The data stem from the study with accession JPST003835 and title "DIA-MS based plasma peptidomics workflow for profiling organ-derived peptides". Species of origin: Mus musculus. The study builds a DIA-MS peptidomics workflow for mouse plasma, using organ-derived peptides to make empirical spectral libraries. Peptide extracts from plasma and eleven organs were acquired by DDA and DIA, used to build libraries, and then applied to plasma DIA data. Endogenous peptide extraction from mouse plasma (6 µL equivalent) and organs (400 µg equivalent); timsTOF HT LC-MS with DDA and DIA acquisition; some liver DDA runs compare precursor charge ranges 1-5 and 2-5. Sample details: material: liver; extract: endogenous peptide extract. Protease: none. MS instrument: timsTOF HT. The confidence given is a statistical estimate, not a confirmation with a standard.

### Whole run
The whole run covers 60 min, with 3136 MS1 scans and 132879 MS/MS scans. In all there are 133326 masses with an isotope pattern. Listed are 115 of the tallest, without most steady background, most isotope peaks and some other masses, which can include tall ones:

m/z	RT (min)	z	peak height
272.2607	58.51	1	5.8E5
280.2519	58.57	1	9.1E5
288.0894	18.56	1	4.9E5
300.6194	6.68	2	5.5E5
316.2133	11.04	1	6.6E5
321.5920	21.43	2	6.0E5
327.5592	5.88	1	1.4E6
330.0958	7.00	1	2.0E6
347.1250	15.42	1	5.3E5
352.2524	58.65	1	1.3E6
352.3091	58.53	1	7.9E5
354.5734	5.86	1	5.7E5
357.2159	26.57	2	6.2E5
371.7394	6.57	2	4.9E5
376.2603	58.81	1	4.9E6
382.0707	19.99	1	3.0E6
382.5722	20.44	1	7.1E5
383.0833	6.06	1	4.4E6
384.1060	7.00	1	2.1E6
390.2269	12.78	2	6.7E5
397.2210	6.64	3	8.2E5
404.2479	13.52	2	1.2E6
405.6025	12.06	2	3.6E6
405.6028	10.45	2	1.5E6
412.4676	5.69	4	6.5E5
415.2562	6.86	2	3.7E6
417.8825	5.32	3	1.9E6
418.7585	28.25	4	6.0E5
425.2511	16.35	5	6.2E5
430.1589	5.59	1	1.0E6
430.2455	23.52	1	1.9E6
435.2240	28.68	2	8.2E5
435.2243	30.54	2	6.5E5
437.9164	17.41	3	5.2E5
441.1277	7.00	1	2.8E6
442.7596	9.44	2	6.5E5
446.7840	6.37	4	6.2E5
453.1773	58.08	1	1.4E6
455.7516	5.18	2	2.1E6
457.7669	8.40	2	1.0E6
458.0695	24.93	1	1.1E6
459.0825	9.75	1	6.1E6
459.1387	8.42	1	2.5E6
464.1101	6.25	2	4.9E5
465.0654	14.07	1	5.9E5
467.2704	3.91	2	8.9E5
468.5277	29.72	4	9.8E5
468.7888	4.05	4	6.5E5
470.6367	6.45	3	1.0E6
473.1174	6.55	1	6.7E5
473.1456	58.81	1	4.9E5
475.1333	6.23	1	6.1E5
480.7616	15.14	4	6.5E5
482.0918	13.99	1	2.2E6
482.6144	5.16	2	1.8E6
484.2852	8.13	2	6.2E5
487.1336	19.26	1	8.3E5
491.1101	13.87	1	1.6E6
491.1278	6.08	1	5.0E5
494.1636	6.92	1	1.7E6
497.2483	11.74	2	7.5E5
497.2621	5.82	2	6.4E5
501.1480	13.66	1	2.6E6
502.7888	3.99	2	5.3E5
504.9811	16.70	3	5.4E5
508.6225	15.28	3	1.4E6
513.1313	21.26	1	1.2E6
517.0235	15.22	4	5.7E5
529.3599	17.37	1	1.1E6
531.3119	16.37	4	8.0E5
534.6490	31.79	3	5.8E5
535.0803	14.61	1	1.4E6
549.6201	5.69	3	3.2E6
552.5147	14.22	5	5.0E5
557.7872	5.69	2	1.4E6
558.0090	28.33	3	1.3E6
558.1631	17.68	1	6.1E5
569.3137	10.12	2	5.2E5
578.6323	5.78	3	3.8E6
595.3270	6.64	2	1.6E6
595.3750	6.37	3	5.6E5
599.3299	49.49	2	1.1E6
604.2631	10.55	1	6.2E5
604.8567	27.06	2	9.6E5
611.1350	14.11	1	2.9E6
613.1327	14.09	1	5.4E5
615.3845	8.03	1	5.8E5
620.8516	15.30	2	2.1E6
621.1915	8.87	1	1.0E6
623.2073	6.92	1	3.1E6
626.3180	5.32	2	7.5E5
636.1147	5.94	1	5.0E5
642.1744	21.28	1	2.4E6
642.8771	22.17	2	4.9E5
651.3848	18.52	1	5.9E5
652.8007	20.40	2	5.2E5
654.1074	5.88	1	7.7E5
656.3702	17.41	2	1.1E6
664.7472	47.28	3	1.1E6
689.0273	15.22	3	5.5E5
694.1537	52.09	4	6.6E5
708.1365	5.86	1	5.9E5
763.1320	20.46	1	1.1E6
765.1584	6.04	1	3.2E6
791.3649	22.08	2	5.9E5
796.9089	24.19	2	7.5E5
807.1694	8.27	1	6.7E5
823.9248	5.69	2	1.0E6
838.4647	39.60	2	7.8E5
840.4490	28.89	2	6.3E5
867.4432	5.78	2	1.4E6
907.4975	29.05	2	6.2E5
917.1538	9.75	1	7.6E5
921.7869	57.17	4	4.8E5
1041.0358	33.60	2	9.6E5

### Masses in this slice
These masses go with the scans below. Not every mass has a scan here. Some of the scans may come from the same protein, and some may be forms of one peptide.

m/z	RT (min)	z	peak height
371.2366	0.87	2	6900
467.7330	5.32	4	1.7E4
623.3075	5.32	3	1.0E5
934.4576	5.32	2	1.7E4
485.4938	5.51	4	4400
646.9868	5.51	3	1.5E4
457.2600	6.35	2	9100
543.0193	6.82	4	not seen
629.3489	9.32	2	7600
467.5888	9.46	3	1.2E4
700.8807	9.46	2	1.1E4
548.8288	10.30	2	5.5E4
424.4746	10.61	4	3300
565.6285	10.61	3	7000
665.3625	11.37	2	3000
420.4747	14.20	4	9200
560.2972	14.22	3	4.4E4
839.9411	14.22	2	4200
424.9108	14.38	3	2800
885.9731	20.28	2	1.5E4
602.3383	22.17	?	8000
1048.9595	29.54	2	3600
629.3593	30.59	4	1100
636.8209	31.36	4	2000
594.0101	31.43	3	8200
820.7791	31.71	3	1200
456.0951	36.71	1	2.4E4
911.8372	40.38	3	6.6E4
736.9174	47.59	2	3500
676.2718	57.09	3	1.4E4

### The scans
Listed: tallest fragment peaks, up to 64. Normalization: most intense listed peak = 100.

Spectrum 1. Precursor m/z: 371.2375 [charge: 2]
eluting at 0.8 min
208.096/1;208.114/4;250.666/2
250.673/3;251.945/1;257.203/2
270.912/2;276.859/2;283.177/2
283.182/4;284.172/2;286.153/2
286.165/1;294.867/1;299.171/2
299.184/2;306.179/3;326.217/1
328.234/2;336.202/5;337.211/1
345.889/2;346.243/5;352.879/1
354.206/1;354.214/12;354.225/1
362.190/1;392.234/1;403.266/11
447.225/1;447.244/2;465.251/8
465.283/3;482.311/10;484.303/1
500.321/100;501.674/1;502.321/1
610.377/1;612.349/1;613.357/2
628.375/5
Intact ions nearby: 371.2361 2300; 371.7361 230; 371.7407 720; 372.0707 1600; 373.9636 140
Annotated peaks:
346.243 y3 +KAK
403.266 y4 +G
500.321 y5 +P
250.666 y5^2
628.375 y6 +Q
328.234 y3-H2O
306.179 y6-NH3^2
283.177 internal PGK
354.214 internal PGKA
First choice: LQPGKAK
Reliability: very likely, 85%
Alternative assignments: anything else, long shot, 15%

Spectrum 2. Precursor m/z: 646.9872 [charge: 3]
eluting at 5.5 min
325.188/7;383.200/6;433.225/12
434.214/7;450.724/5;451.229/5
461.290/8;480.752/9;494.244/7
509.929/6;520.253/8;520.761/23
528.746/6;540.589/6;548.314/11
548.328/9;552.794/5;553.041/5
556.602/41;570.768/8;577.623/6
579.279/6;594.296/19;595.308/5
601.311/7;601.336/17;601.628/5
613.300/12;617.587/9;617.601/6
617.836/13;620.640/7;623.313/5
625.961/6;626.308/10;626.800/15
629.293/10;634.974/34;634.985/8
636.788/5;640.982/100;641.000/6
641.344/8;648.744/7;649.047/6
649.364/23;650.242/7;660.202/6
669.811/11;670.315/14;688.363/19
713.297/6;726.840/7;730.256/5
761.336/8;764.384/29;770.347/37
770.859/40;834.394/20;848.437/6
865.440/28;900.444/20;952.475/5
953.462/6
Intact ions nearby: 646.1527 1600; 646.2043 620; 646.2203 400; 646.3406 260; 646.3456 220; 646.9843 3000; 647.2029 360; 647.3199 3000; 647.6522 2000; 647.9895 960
Annotated peaks:
461.290 y4
548.314 y5 +S
649.364 y6 +T
325.188 y6^2
764.384 y7 +D
865.440 y8 +T
433.225 y8^2
952.475 y9 +S
520.253 y10^2 +S
669.811 y13^2 +SPD
726.840 y14^2 +N
770.347 y15^2 +S
834.394 y16^2 +K
556.602 y16^3
594.296 y17^3 +I
601.336 b6
688.363 b7 +S
900.444 b9 +PD
450.724 b9^2
494.244 b10^2 +S
761.336 y15-H2O^2
528.746 b11-H2O^2
579.279 b12-H2O^2
636.788 b13-H2O^2
640.982 p-H2O^3
451.229 b9^2 isotope
670.315 y13^2 isotope
First choice: ASIKSNSPDSSTDTSGKRT
Reliability: near certain, 99%

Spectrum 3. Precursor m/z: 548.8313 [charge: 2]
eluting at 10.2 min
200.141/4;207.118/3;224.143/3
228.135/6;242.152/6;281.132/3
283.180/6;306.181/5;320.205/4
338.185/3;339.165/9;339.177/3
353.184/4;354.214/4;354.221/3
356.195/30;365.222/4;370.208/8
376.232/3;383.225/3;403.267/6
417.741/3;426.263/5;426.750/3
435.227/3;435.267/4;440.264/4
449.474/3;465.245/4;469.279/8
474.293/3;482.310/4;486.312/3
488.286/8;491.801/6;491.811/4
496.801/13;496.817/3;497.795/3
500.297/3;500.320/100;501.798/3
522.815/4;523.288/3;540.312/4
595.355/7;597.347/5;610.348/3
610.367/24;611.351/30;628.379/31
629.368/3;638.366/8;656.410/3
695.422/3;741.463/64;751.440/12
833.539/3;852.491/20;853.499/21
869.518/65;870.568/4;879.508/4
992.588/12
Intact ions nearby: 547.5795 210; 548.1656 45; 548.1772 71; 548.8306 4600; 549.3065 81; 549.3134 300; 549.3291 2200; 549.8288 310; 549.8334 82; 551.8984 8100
Compared with scan 1, the neutral mass is about 355.19 Da heavier. Recurring here: scan 1's y4, y5 and y6.
Annotated peaks:
403.267 y4
500.320 y5 +P
628.379 y6 +Q
741.463 y7 +L
869.518 y8 +Q
435.267 y8^2
491.801 y9^2 +L
228.135 b2 +NL
356.195 b3 +Q
469.279 b4 +L
879.508 b8
440.264 b8^2
242.152 y5-NH3^2
611.351 y6-NH3
306.181 y6-NH3^2
852.491 y8-NH3
426.750 y8-NH3^2
338.185 b3-H2O
339.165 b3-NH3
200.141 a2
540.312 p-NH3^2
283.180 internal PGK
354.214 internal PGKA
370.208 internal QLQ
853.499 y8-NH3 isotope
First choice: NLQLQPGKAK
Reliability: very likely, 90%

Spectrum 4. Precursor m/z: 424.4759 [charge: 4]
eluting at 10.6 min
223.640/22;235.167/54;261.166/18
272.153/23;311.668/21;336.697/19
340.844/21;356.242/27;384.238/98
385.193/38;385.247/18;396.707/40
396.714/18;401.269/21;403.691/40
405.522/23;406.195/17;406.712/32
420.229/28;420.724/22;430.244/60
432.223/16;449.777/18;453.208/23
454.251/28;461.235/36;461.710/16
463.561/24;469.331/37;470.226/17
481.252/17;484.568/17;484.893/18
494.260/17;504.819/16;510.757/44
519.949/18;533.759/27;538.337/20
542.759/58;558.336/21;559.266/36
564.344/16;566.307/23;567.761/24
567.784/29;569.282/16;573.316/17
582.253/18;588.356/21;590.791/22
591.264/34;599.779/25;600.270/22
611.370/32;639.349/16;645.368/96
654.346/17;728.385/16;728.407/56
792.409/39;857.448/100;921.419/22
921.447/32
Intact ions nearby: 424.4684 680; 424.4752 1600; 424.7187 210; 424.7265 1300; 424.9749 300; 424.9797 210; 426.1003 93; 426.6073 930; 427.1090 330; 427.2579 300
Annotated peaks:
430.244 y4
558.336 y5 +K
645.368 y6 +S
792.409 y7 +M[Oxidation]
396.707 y7^2
921.447 y8 +E
461.235 y8^2
542.759 y9^2 +Y
599.779 y10^2 +N
384.238 b4
611.370 b6 +IN
569.282 b10^2
728.407 y7-CH4SO
857.448 y8-CH4SO
533.759 y9-H2O^2
567.784 y10-CH4SO^2
591.264 y10-NH3^2
356.242 a4
First choice: GGRLINYEM[Oxidation]SKRPSA
Reliability: near certain, 99%

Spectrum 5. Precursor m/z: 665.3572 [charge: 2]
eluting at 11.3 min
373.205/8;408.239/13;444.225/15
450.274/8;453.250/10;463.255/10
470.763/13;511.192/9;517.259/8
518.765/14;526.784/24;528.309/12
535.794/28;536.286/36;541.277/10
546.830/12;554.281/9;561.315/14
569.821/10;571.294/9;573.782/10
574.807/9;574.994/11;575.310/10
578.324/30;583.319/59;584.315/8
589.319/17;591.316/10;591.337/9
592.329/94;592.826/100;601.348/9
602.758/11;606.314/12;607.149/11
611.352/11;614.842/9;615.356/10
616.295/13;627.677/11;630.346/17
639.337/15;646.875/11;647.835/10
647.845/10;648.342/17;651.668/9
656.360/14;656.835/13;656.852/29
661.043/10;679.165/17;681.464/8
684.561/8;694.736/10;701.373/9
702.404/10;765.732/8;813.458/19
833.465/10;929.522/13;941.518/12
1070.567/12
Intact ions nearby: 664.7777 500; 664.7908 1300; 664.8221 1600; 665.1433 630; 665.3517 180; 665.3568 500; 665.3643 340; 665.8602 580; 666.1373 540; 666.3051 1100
Annotated peaks:
517.259 y4
630.346 y5 +L
444.225 b4
813.458 b7 +QKL
941.518 b8 +Q
1070.567 b9 +E
535.794 b9^2
592.329 b10^2 +L
526.784 b9-H2O^2
583.319 b10-H2O^2
656.360 p-H2O^2
656.852 p-NH3^2
592.826 b10^2 isotope
First choice: ESARQKLQELQ
Reliability: near certain, 98%

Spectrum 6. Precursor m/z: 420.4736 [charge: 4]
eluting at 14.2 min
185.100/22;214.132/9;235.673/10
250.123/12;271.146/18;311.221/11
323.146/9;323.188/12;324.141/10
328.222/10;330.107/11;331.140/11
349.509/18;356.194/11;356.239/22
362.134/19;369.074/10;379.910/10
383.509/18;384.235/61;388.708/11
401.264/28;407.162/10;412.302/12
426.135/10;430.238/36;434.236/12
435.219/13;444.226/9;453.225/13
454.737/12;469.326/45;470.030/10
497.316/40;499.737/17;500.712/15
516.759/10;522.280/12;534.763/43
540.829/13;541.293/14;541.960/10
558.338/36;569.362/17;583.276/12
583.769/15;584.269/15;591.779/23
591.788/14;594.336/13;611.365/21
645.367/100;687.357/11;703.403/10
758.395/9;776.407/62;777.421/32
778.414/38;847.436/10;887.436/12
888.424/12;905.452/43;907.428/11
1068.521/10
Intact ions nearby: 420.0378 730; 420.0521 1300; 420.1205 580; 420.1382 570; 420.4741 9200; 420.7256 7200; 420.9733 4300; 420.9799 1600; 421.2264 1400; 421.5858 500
Against scan 4, this peptide measures about 16.01 Da lighter. Recurring here: scan 4's b4, b6, y4, y5 and y6. Moved by the same mass, divided by the ion's charge: scan 4's y7 to 776.407, y7^2 to 388.708, y8 to 905.452, y8^2 to 453.225, y9^2 to 534.763.
Annotated peaks:
430.238 y4
558.338 y5 +K
645.367 y6 +S
323.188 y6^2
776.407 y7 +M
388.708 y7^2
905.452 y8 +E
453.225 y8^2
1068.521 y9 +Y
534.763 y9^2
591.779 y10^2 +N
522.280 y13^3 +RLI
541.293 y14^3 +G
271.146 b3 +GGR
384.235 b4 +L
497.316 b5 +I
611.365 b6 +N
758.395 y7-H2O
887.436 y8-H2O
888.424 y8-NH3
444.226 y8-H2O^2
583.276 y10-NH3^2
594.336 b6-NH3
356.239 a4
469.326 a5
214.132 internal GR
First choice: GGRLINYEMSKRPSA
Reliability: near certain, 99%

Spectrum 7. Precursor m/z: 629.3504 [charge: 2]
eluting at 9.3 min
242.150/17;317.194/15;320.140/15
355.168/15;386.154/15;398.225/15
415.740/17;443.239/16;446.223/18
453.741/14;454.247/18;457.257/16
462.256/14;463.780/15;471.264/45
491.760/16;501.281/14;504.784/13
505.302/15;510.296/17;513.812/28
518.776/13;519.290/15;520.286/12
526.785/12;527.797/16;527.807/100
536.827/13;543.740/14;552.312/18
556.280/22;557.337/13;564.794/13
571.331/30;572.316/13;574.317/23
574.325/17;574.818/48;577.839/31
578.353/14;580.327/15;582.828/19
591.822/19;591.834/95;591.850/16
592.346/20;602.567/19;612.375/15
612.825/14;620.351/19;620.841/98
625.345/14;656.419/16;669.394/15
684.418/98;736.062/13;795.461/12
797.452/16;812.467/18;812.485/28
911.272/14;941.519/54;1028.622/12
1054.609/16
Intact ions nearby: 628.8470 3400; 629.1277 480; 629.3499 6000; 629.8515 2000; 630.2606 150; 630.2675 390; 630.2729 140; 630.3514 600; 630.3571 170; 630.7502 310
Annotated peaks:
446.223 y4
443.239 b4
571.331 b5 +K
684.418 b6 +L
812.467 b7 +Q
941.519 b8 +E
471.264 b8^2
1054.609 b9 +L
527.807 b9^2
591.834 b10^2 +Q
556.280 y5-H2O
797.452 y7-H2O
795.461 b7-NH3
398.225 b7-NH3^2
462.256 b8-H2O^2
519.290 b9-NH3^2
582.828 b10-H2O^2
656.419 a6
620.351 p-H2O^2
620.841 p-NH3^2
242.150 internal LQ
First choice: SARQKLQELQG
Reliability: near certain, 99%

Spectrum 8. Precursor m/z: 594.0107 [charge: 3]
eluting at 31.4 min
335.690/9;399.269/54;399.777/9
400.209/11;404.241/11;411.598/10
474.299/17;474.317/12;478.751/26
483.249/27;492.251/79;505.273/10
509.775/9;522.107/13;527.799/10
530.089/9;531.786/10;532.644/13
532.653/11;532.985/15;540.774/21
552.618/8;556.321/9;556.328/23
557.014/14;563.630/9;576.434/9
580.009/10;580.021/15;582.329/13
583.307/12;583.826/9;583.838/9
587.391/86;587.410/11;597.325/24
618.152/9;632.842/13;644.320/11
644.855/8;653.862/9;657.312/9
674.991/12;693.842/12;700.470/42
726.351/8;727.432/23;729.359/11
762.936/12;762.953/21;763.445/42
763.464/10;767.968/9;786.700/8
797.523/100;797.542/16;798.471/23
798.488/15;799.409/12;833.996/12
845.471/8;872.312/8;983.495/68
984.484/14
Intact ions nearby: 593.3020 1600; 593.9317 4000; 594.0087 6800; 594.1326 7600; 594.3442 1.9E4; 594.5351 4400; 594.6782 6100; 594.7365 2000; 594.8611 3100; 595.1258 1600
Annotated peaks:
474.299 y4
587.391 y5 +L
700.470 y6 +I
797.523 y7 +P
399.269 y7^2
983.495 b9
492.251 b9^2
540.774 b10^2 +P
597.325 b11^2 +I
653.862 b12^2 +L
483.249 b9-H2O^2
644.855 b12-H2O^2
First choice: LYEKFSSAGPILSIRV
Reliability: very likely, 85%
Alternative assignments: anything else, long shot, 15%

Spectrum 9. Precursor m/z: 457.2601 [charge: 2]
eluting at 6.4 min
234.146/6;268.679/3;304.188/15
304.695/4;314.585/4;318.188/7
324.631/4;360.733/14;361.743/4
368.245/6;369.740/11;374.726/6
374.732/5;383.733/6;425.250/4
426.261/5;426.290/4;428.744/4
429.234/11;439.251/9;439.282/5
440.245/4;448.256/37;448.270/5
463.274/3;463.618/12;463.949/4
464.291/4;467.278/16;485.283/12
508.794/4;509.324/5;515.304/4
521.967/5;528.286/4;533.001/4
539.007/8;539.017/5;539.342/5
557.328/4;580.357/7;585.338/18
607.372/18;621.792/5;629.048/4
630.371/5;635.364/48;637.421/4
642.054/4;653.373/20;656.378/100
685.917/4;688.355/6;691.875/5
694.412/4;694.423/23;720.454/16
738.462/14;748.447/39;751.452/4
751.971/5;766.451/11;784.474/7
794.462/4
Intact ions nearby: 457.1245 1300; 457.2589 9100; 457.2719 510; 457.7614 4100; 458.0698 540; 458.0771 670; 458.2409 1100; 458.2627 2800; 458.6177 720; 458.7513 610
Annotated peaks:
429.234 y4
585.338 y5 +R
656.378 y6 +A
784.474 y7 +K
485.283 b4
653.373 b6 +PA
766.451 b7 +L
383.733 b7^2
467.278 b4-H2O
635.364 b6-H2O
318.188 b6-H2O^2
748.447 b7-H2O
374.726 b7-H2O^2
738.462 a7
448.256 p-H2O^2
First choice: EKARPALE
Reliability: near certain, 99%

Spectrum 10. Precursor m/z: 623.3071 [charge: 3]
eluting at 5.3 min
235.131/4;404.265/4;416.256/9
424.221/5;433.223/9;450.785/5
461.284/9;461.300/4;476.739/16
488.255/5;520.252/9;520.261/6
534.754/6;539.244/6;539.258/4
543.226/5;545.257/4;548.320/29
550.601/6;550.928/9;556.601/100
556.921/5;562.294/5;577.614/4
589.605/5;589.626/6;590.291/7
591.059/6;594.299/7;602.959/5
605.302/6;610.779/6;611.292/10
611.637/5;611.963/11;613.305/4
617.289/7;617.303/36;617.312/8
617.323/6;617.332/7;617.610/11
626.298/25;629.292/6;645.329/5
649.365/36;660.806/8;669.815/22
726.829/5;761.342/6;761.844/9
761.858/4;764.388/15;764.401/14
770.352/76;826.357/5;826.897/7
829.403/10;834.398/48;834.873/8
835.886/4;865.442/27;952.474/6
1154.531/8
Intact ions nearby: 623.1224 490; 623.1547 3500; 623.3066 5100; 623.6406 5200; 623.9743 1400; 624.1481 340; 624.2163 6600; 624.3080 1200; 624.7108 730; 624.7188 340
Compared with scan 2, the neutral mass is about 71.04 Da lighter. Recurring here: that scan's y9, y10^2, y13^2, y14^2, y15^2, y16^2, y16^3 and y17^3. Shifted by that mass: scan 2's b7 to 617.323 (b6 here), b9 to 829.403 (b8 here).
Annotated peaks:
404.265 y3 +KRT
461.284 y4 +G
548.320 y5 +S
649.365 y6 +T
764.388 y7 +D
865.442 y8 +T
433.223 y8^2
952.474 y9 +S
476.739 y9^2
520.252 y10^2 +S
1154.531 y11 +D
626.298 y12^2 +P
669.815 y13^2 +S
726.829 y14^2 +N
770.352 y15^2 +S
834.398 y16^2 +K
556.601 y16^3
594.299 y17^3 +I
416.256 b4
617.323 b6 +NS
829.403 b8 +PD
660.806 b13^2
424.221 y8-H2O^2
617.289 y12-H2O^2
761.342 y15-H2O^2
761.844 y15-NH3^2
617.303 p-H2O^3
First choice: SIKSNSPDSSTDTSGKRT
Reliability: near certain, 99%

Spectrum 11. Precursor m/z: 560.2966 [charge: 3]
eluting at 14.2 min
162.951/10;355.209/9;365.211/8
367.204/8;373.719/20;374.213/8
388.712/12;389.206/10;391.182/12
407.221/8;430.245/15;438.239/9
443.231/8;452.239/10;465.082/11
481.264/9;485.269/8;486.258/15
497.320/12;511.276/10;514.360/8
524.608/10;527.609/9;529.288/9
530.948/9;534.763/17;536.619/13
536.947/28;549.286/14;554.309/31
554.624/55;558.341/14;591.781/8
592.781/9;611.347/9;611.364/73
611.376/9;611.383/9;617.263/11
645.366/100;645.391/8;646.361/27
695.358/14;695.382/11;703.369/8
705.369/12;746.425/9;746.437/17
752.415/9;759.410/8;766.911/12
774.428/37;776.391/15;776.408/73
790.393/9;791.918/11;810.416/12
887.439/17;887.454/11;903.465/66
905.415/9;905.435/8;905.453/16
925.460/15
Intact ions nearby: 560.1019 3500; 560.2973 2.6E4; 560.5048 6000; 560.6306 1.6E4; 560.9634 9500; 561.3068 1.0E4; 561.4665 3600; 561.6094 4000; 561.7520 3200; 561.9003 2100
The same neutral mass as scan 6, in a different charge state and at about the same time. Recurring here: that scan's y4, y5, y6, y7, y7^2, y8, y9^2 and y10^2.
Annotated peaks:
430.245 y4
558.341 y5 +K
645.366 y6 +S
776.408 y7 +M
388.712 y7^2
905.453 y8 +E
534.763 y9^2 +Y
591.781 y10^2 +N
497.320 b5
611.364 b6 +N
774.428 b7 +Y
903.465 b8 +E
452.239 b8^2
703.369 b12^2
887.439 y8-H2O
367.204 b4-NH3
443.231 b8-H2O^2
746.437 a7
554.624 p-NH3^3
First choice: GGRLINYEMSKRPSA
Reliability: near certain, 99%

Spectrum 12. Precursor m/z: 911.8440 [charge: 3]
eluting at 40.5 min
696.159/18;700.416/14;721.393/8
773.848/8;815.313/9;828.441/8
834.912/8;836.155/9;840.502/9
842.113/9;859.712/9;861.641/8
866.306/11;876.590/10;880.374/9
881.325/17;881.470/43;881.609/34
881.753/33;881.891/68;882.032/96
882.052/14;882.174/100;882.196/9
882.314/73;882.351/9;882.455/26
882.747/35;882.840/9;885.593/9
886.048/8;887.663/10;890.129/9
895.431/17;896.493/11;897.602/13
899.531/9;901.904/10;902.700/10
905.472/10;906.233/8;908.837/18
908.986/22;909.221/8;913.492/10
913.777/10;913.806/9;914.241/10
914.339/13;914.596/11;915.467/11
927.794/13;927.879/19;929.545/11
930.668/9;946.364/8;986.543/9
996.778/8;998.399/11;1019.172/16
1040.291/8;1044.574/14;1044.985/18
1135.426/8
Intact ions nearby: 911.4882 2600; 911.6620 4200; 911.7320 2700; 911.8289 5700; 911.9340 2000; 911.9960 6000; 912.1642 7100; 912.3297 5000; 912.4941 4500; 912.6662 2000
Annotated peaks: none made
First choice: not identified

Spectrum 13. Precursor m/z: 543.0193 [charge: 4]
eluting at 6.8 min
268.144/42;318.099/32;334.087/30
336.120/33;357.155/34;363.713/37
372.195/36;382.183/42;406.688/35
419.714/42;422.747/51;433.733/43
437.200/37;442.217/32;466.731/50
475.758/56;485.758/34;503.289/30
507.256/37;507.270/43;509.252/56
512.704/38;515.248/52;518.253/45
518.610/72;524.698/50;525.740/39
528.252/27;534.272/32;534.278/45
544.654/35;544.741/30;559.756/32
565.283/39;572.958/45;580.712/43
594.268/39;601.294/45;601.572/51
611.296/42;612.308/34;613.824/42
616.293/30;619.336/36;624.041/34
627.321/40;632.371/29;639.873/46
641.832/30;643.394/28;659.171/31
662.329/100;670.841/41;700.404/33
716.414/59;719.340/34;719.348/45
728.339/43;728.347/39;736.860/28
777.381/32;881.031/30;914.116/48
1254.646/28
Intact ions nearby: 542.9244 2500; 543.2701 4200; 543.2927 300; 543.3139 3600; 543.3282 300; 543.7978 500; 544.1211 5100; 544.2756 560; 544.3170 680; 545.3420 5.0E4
Annotated peaks:
475.758 y9^2
627.321 y12^2 +STD
670.841 y13^2 +S
728.347 y14^2 +D
518.253 y15^3 +P
662.329 y13-NH3^2
719.348 y14-H2O^2
406.688 b8-NH3^2
First choice: SIKSNSPDSSTDTSGKRTIST
Reliability: very likely, 90%

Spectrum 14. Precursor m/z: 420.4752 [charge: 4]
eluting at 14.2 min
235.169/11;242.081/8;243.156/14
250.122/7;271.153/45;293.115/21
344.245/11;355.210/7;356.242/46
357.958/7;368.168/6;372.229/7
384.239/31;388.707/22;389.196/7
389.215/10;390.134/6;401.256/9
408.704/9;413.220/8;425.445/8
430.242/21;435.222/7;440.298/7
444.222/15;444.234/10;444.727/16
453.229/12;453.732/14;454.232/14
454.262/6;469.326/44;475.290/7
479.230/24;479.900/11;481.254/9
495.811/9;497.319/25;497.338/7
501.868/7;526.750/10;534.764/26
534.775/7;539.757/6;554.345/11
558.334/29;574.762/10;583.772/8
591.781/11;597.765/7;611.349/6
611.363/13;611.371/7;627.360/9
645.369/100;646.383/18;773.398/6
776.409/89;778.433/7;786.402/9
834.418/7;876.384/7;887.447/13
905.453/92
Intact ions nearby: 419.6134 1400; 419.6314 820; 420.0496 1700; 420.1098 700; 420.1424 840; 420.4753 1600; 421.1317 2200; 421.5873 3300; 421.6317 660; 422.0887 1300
The same neutral mass as scan 11, at another charge and at about the same time. The peaks in common include that scan's y4, y5, y6, y7, y7^2, y8, y9^2 and y10^2.
Annotated peaks:
430.242 y4
558.334 y5 +K
645.369 y6 +S
776.409 y7 +M
388.707 y7^2
905.453 y8 +E
453.229 y8^2
534.764 y9^2 +Y
591.781 y10^2 +N
271.153 b3 +GGR
384.239 b4 +L
497.319 b5 +I
611.363 b6 +N
413.220 y4-NH3
627.360 y6-H2O
887.447 y8-H2O
444.222 y8-H2O^2
786.402 b14-H2O^2
243.156 a3
356.242 a4
469.326 a5
293.115 internal YE
440.298 internal GRLI
444.727 y8-H2O^2 isotope
453.732 y8^2 isotope
454.232 y8^2 2nd isotope
First choice: GGRLINYEMSKRPSA
Reliability: near certain, 99%

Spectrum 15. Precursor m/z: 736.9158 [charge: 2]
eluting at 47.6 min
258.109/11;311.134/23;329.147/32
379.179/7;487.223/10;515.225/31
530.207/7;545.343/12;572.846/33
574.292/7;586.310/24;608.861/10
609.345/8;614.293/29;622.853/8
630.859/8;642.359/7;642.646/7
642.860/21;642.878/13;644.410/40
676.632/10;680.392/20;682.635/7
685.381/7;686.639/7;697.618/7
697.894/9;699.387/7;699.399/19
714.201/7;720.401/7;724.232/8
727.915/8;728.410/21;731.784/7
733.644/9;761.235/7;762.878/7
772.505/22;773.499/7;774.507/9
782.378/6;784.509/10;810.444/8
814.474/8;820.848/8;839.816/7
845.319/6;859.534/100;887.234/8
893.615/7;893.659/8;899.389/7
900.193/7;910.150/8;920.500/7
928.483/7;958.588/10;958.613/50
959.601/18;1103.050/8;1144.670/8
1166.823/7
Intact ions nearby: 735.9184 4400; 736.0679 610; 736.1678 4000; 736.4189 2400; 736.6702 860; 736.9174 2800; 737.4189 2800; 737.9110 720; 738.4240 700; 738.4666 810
Annotated peaks:
545.343 y5
644.410 y6 +V
772.505 y7 +K
859.534 y8 +S
958.613 y9 +V
1144.670 y10 +W
572.846 y10^2
680.392 y13^2 +GSA
258.109 b3 +[Acetyl]-AGS
329.147 b4 +A
515.225 b5 +W
614.293 b6 +V
928.483 b9 +SKV
586.310 b11^2 +SR
642.860 b12^2 +L
699.399 b13^2 +L
642.878 y12-H2O^2
311.134 b4-H2O
727.915 p-H2O^2
728.410 p-NH3^2
First choice: [Acetyl]-AGSAWVSKVSRLLG
Reliability: near certain, 99%

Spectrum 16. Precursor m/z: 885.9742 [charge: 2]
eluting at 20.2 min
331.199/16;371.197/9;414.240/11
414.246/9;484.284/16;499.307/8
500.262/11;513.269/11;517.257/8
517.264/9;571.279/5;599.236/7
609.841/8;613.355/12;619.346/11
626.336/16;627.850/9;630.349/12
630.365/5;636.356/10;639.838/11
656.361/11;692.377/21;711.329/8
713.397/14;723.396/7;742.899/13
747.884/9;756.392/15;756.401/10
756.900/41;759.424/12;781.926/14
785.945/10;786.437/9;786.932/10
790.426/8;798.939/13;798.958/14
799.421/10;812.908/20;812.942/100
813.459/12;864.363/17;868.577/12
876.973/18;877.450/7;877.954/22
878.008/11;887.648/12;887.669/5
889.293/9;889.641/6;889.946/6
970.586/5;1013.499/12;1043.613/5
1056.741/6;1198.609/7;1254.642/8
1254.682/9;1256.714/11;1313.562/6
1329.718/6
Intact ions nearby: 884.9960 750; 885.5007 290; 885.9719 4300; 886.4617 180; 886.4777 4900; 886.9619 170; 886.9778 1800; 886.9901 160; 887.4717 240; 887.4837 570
Relative to scan 5, the neutral mass is about 441.23 Da heavier. The peaks in common include that scan's y4 and y5. Shifted by that mass, divided by the ion's charge: that scan's b7 to 1254.682 (b11 here), b10^2 to 812.942 (b14^2 here).
Annotated peaks:
517.264 y4
630.349 y5 +L
1329.718 y11
785.945 y13^2 +LQ
571.279 b5
1013.499 b9
1254.682 b11 +KL
627.850 b11^2
756.392 b13^2 +QE
812.942 b14^2 +L
371.197 y3-H2O
656.361 y11-H2O^2
711.329 b7-H2O
747.884 b13-NH3^2
876.973 p-H2O^2
877.450 p-NH3^2
First choice: AELQESARQKLQELQ
Reliability: near certain, 99%

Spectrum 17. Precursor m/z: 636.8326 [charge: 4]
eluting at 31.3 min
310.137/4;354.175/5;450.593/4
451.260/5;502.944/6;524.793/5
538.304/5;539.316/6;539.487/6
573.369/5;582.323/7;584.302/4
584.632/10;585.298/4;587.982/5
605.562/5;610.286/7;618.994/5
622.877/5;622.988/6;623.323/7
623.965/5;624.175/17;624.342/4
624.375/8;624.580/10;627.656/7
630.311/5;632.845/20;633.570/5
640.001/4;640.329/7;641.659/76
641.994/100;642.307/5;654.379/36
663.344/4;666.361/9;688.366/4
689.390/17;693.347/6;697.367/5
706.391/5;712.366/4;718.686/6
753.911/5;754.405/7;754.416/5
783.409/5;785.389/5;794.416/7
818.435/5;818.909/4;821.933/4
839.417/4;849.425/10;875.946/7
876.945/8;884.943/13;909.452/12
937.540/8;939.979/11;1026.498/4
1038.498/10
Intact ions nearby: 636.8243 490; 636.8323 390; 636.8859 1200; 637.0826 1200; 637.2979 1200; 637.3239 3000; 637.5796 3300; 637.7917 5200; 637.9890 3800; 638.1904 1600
Annotated peaks:
538.304 y4
666.361 y5 +Q
794.416 y6 +Q
909.452 y7 +D
1038.498 y8 +E
937.540 b8
582.323 b10^2 +PE
632.845 b11^2 +T
689.390 b12^2 +L
753.911 b13^2 +E
502.944 b13^3
818.435 b14^2 +E
875.946 b15^2 +D
584.302 b15^3
939.979 b16^2 +Q
718.686 b18^3 +QF
624.342 b11-NH3^2
754.416 b13^2 isotope
First choice: SHLARMKIPETLEEDQQFMLK
Reliability: near certain, 99%

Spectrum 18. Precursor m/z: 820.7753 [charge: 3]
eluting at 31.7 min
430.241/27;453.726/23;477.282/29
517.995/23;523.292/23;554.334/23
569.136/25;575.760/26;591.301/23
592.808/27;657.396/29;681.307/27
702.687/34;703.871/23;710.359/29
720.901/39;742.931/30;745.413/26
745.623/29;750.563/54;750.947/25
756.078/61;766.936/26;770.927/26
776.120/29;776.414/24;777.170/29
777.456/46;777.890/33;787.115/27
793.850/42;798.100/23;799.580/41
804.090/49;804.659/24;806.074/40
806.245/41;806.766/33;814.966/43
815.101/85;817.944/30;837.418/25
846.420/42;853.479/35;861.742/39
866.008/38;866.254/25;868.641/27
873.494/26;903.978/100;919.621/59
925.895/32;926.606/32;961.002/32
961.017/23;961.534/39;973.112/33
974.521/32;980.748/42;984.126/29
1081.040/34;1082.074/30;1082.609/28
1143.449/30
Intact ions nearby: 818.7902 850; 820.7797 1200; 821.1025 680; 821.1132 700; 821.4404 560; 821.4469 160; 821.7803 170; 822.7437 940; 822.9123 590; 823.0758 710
Annotated peaks:
430.241 y4
776.414 y7 +MSK
903.978 y16^2
523.292 b5-H2O
815.101 p-NH3^3
First choice: EVAQLIQGGRLINYEMSKRPSA
Reliability: toss-up, 60%
Alternative assignments: anything else, toss-up, 40%

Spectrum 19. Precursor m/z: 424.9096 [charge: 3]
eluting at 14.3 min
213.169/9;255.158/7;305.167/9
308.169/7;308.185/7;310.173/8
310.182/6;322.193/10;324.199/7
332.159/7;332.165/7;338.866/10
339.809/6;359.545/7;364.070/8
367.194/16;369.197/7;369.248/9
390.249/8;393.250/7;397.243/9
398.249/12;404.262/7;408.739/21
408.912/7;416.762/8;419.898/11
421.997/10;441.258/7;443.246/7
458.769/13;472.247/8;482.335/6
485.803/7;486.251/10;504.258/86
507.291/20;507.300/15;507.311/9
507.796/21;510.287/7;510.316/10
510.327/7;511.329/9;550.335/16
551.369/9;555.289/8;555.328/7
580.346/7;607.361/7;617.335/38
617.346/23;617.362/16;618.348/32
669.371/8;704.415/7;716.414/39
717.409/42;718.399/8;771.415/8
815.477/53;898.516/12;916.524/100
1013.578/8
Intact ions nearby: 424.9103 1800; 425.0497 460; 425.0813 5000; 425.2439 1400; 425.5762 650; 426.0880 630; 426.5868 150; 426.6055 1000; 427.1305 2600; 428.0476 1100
Annotated peaks:
310.173 y2 +YK
367.194 y3 +G
504.258 y4 +H
617.335 y5 +L
716.414 y6 +V
815.477 y7 +V
916.524 y8 +T
458.769 y8^2
1013.578 y9 +P
507.291 y9^2
898.516 y8-H2O
555.289 b10-NH3^2
308.169 internal LHG
397.243 internal PTVV
510.327 internal PTVVL
507.796 y9^2 isotope
First choice: MKPTVVLHGYK
Reliability: near certain, 99%

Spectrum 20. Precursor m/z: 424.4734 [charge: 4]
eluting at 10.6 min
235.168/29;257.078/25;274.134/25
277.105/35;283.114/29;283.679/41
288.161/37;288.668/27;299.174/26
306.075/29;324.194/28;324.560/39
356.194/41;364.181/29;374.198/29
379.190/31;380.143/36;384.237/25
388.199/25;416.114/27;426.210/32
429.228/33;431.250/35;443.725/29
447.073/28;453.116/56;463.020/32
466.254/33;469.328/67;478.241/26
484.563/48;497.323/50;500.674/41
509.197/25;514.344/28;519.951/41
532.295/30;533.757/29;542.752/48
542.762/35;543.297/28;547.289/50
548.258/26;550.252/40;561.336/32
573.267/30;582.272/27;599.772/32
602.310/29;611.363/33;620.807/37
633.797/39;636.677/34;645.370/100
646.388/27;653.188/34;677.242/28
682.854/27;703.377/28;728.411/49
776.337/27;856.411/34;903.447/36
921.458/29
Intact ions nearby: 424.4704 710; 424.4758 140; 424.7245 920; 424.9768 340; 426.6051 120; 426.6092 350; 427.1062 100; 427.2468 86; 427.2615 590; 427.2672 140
Same precursor as scan 4 and at about the same time. Shared peaks include that scan's b4, b6, y6, y8, y9^2 and y10^2.
Annotated peaks:
274.134 y3 +PSA
645.370 y6 +SKR
921.458 y8 +EM[Oxidation]
542.762 y9^2 +Y
599.772 y10^2 +N
384.237 b4
497.323 b5 +I
611.363 b6 +N
728.411 y7-CH4SO
388.199 y7-NH3^2
903.447 y8-H2O
533.757 y9-H2O^2
443.725 b8-NH3^2
469.328 a5
First choice: GGRLINYEM[Oxidation]SKRPSA
Reliability: very likely, 90%

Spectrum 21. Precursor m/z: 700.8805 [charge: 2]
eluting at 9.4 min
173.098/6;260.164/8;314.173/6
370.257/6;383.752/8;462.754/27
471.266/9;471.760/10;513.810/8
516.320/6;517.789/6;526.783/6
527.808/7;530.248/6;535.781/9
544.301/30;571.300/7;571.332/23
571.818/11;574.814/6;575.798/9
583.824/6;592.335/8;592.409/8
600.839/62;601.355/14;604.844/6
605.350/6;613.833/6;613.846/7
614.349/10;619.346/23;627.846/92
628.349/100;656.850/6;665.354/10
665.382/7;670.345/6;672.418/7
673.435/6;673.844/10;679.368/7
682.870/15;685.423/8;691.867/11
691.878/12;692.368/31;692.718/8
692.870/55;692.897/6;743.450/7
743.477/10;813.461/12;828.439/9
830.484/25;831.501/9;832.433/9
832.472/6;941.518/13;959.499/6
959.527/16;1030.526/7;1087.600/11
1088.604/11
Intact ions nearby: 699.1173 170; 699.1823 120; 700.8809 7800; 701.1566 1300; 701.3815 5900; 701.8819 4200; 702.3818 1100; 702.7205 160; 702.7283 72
Relative to scan 16, this peptide measures about 370.19 Da lighter. Recurring here: scan 16's b11^2. Shifted by that mass, divided by the ion's charge: that scan's b13^2 to 571.300 (b10^2 here), y5 to 260.164 (y2 here), y11 to 959.527 (y8 here), y13^2 to 600.839 (y10^2 here).
Annotated peaks:
260.164 y2 +LQ
516.320 y4 +QK
672.418 y5 +R
743.450 y6 +A
830.484 y7 +S
959.527 y8 +E
1087.600 y9 +Q
544.301 y9^2
600.839 y10^2 +L
665.354 y11^2 +E
314.173 b3 +AEL
571.300 b10^2
627.846 b11^2 +L
813.461 y7-NH3
941.518 y8-H2O
471.266 y8-H2O^2
471.760 y8-NH3^2
535.781 y9-NH3^2
592.335 y10-NH3^2
656.850 y11-NH3^2
691.878 p-H2O^2
692.368 p-NH3^2
628.349 b11^2 isotope
1088.604 y9 isotope
First choice: AELQESARQKLQ
Reliability: near certain, 99%

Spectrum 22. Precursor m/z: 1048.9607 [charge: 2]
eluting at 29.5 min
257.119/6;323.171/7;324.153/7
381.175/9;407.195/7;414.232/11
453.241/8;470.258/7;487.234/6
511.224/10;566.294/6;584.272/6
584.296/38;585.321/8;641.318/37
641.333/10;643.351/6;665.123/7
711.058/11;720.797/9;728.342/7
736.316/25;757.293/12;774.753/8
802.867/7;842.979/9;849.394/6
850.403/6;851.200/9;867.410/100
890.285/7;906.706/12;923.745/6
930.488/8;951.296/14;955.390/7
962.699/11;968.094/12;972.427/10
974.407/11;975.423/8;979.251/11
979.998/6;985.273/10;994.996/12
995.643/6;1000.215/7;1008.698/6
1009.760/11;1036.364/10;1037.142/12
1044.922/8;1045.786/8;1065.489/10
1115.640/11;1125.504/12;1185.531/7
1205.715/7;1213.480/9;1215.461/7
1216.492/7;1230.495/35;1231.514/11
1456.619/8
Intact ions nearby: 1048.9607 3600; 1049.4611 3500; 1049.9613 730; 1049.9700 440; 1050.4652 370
Annotated peaks:
487.234 y4
584.296 y5 +P
641.318 y6 +G
867.410 y8 +PE
1125.504 y10 +EE
470.258 b4
728.342 b6 +EE
972.427 b8 +DE
1230.495 b10 +EE
1456.619 b12 +PE
849.394 y8-H2O
453.241 b4-NH3
955.390 b8-NH3
1213.480 b10-NH3
324.153 internal PPE
381.175 internal PEGP
850.403 y8-H2O isotope
First choice: QVLEEEDEEEPEGPPEEL
Reliability: very likely, 90%

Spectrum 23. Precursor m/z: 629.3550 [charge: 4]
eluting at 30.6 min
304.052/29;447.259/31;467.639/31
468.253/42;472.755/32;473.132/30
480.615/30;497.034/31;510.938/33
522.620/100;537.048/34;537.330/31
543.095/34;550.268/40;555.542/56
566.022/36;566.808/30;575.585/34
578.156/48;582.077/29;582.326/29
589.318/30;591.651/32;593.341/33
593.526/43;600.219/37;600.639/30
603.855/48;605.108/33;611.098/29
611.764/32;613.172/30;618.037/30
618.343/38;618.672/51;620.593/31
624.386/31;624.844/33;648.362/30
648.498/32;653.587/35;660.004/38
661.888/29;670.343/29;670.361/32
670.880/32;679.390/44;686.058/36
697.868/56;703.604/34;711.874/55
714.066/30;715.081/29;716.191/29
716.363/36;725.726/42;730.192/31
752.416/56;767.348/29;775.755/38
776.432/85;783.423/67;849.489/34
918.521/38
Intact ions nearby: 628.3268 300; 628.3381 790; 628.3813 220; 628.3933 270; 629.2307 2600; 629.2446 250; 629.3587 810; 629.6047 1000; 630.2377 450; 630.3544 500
Annotated peaks:
582.326 y6
679.390 y7 +P
918.521 y10 +APA
752.416 b22^3
447.259 b7-H2O^2
603.855 b10-H2O^2
624.844 p-H2O^4
First choice: RFRGHRTLSLSTSPAPAPGPAPQL
Reliability: toss-up, 60%
Alternative assignments: anything else, toss-up, 40%

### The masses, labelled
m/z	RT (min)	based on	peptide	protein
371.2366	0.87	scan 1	LQPGKAK	-
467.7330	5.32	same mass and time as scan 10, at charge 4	SIKSNSPDSSTDTSGKRT	Mtpap
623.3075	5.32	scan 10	SIKSNSPDSSTDTSGKRT	Mtpap
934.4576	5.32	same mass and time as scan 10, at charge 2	SIKSNSPDSSTDTSGKRT	Mtpap
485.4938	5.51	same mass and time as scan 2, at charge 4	ASIKSNSPDSSTDTSGKRT	Mtpap
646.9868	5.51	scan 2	ASIKSNSPDSSTDTSGKRT	Mtpap
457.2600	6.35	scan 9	EKARPALE	Apoa1
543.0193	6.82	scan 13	SIKSNSPDSSTDTSGKRTIST	Mtpap
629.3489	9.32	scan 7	SARQKLQELQG	Apoa1
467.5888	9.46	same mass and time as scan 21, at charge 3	AELQESARQKLQ	Apoa1
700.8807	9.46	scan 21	AELQESARQKLQ	Apoa1
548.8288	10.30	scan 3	NLQLQPGKAK	-
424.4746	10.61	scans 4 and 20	GGRLINYEM[Oxidation]SKRPSA	Mpc1
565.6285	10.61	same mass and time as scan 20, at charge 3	GGRLINYEM[Oxidation]SKRPSA	Mpc1
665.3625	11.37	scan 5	ESARQKLQELQ	Apoa1
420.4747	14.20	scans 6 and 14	GGRLINYEMSKRPSA	Mpc1
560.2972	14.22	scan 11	GGRLINYEMSKRPSA	Mpc1
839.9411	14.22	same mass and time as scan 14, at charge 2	GGRLINYEMSKRPSA	Mpc1
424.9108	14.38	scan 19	MKPTVVLHGYK	Cyp2c70
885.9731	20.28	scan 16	AELQESARQKLQELQ	Apoa1
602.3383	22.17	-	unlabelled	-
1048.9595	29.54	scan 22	QVLEEEDEEEPEGPPEEL	Uqcc4
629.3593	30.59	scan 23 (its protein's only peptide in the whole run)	RFRGHRTLSLSTSPAPAPGPAPQL (uncertain)	Ubap1l, if the peptide is right (rests on one peptide)
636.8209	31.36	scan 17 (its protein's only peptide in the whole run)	SHLARMKIPETLEEDQQFMLK	Sec63 (rests on one peptide)
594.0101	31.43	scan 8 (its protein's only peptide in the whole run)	LYEKFSSAGPILSIRV	Pabpc2 (rests on one peptide)
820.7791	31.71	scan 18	EVAQLIQGGRLINYEMSKRPSA (uncertain)	Mpc1, if the peptide is right
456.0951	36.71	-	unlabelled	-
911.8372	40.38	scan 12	unlabelled	-
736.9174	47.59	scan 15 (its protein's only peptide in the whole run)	[Acetyl]-AGSAWVSKVSRLLG	Idh3a (rests on one peptide)
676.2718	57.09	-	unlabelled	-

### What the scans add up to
- Scans 2, 10 and 13: 3 peptides of Poly(A) RNA polymerase, mitochondrial (Mtpap, Q9D0D3). These scans cover residues 562-583 of its 585 residues.
- Scans 5, 7, 9, 16 and 21: 5 peptides of Apolipoprotein A-I (Apoa1, Q00623). These scans cover residues 147-162 and 226-233 of its 264 residues.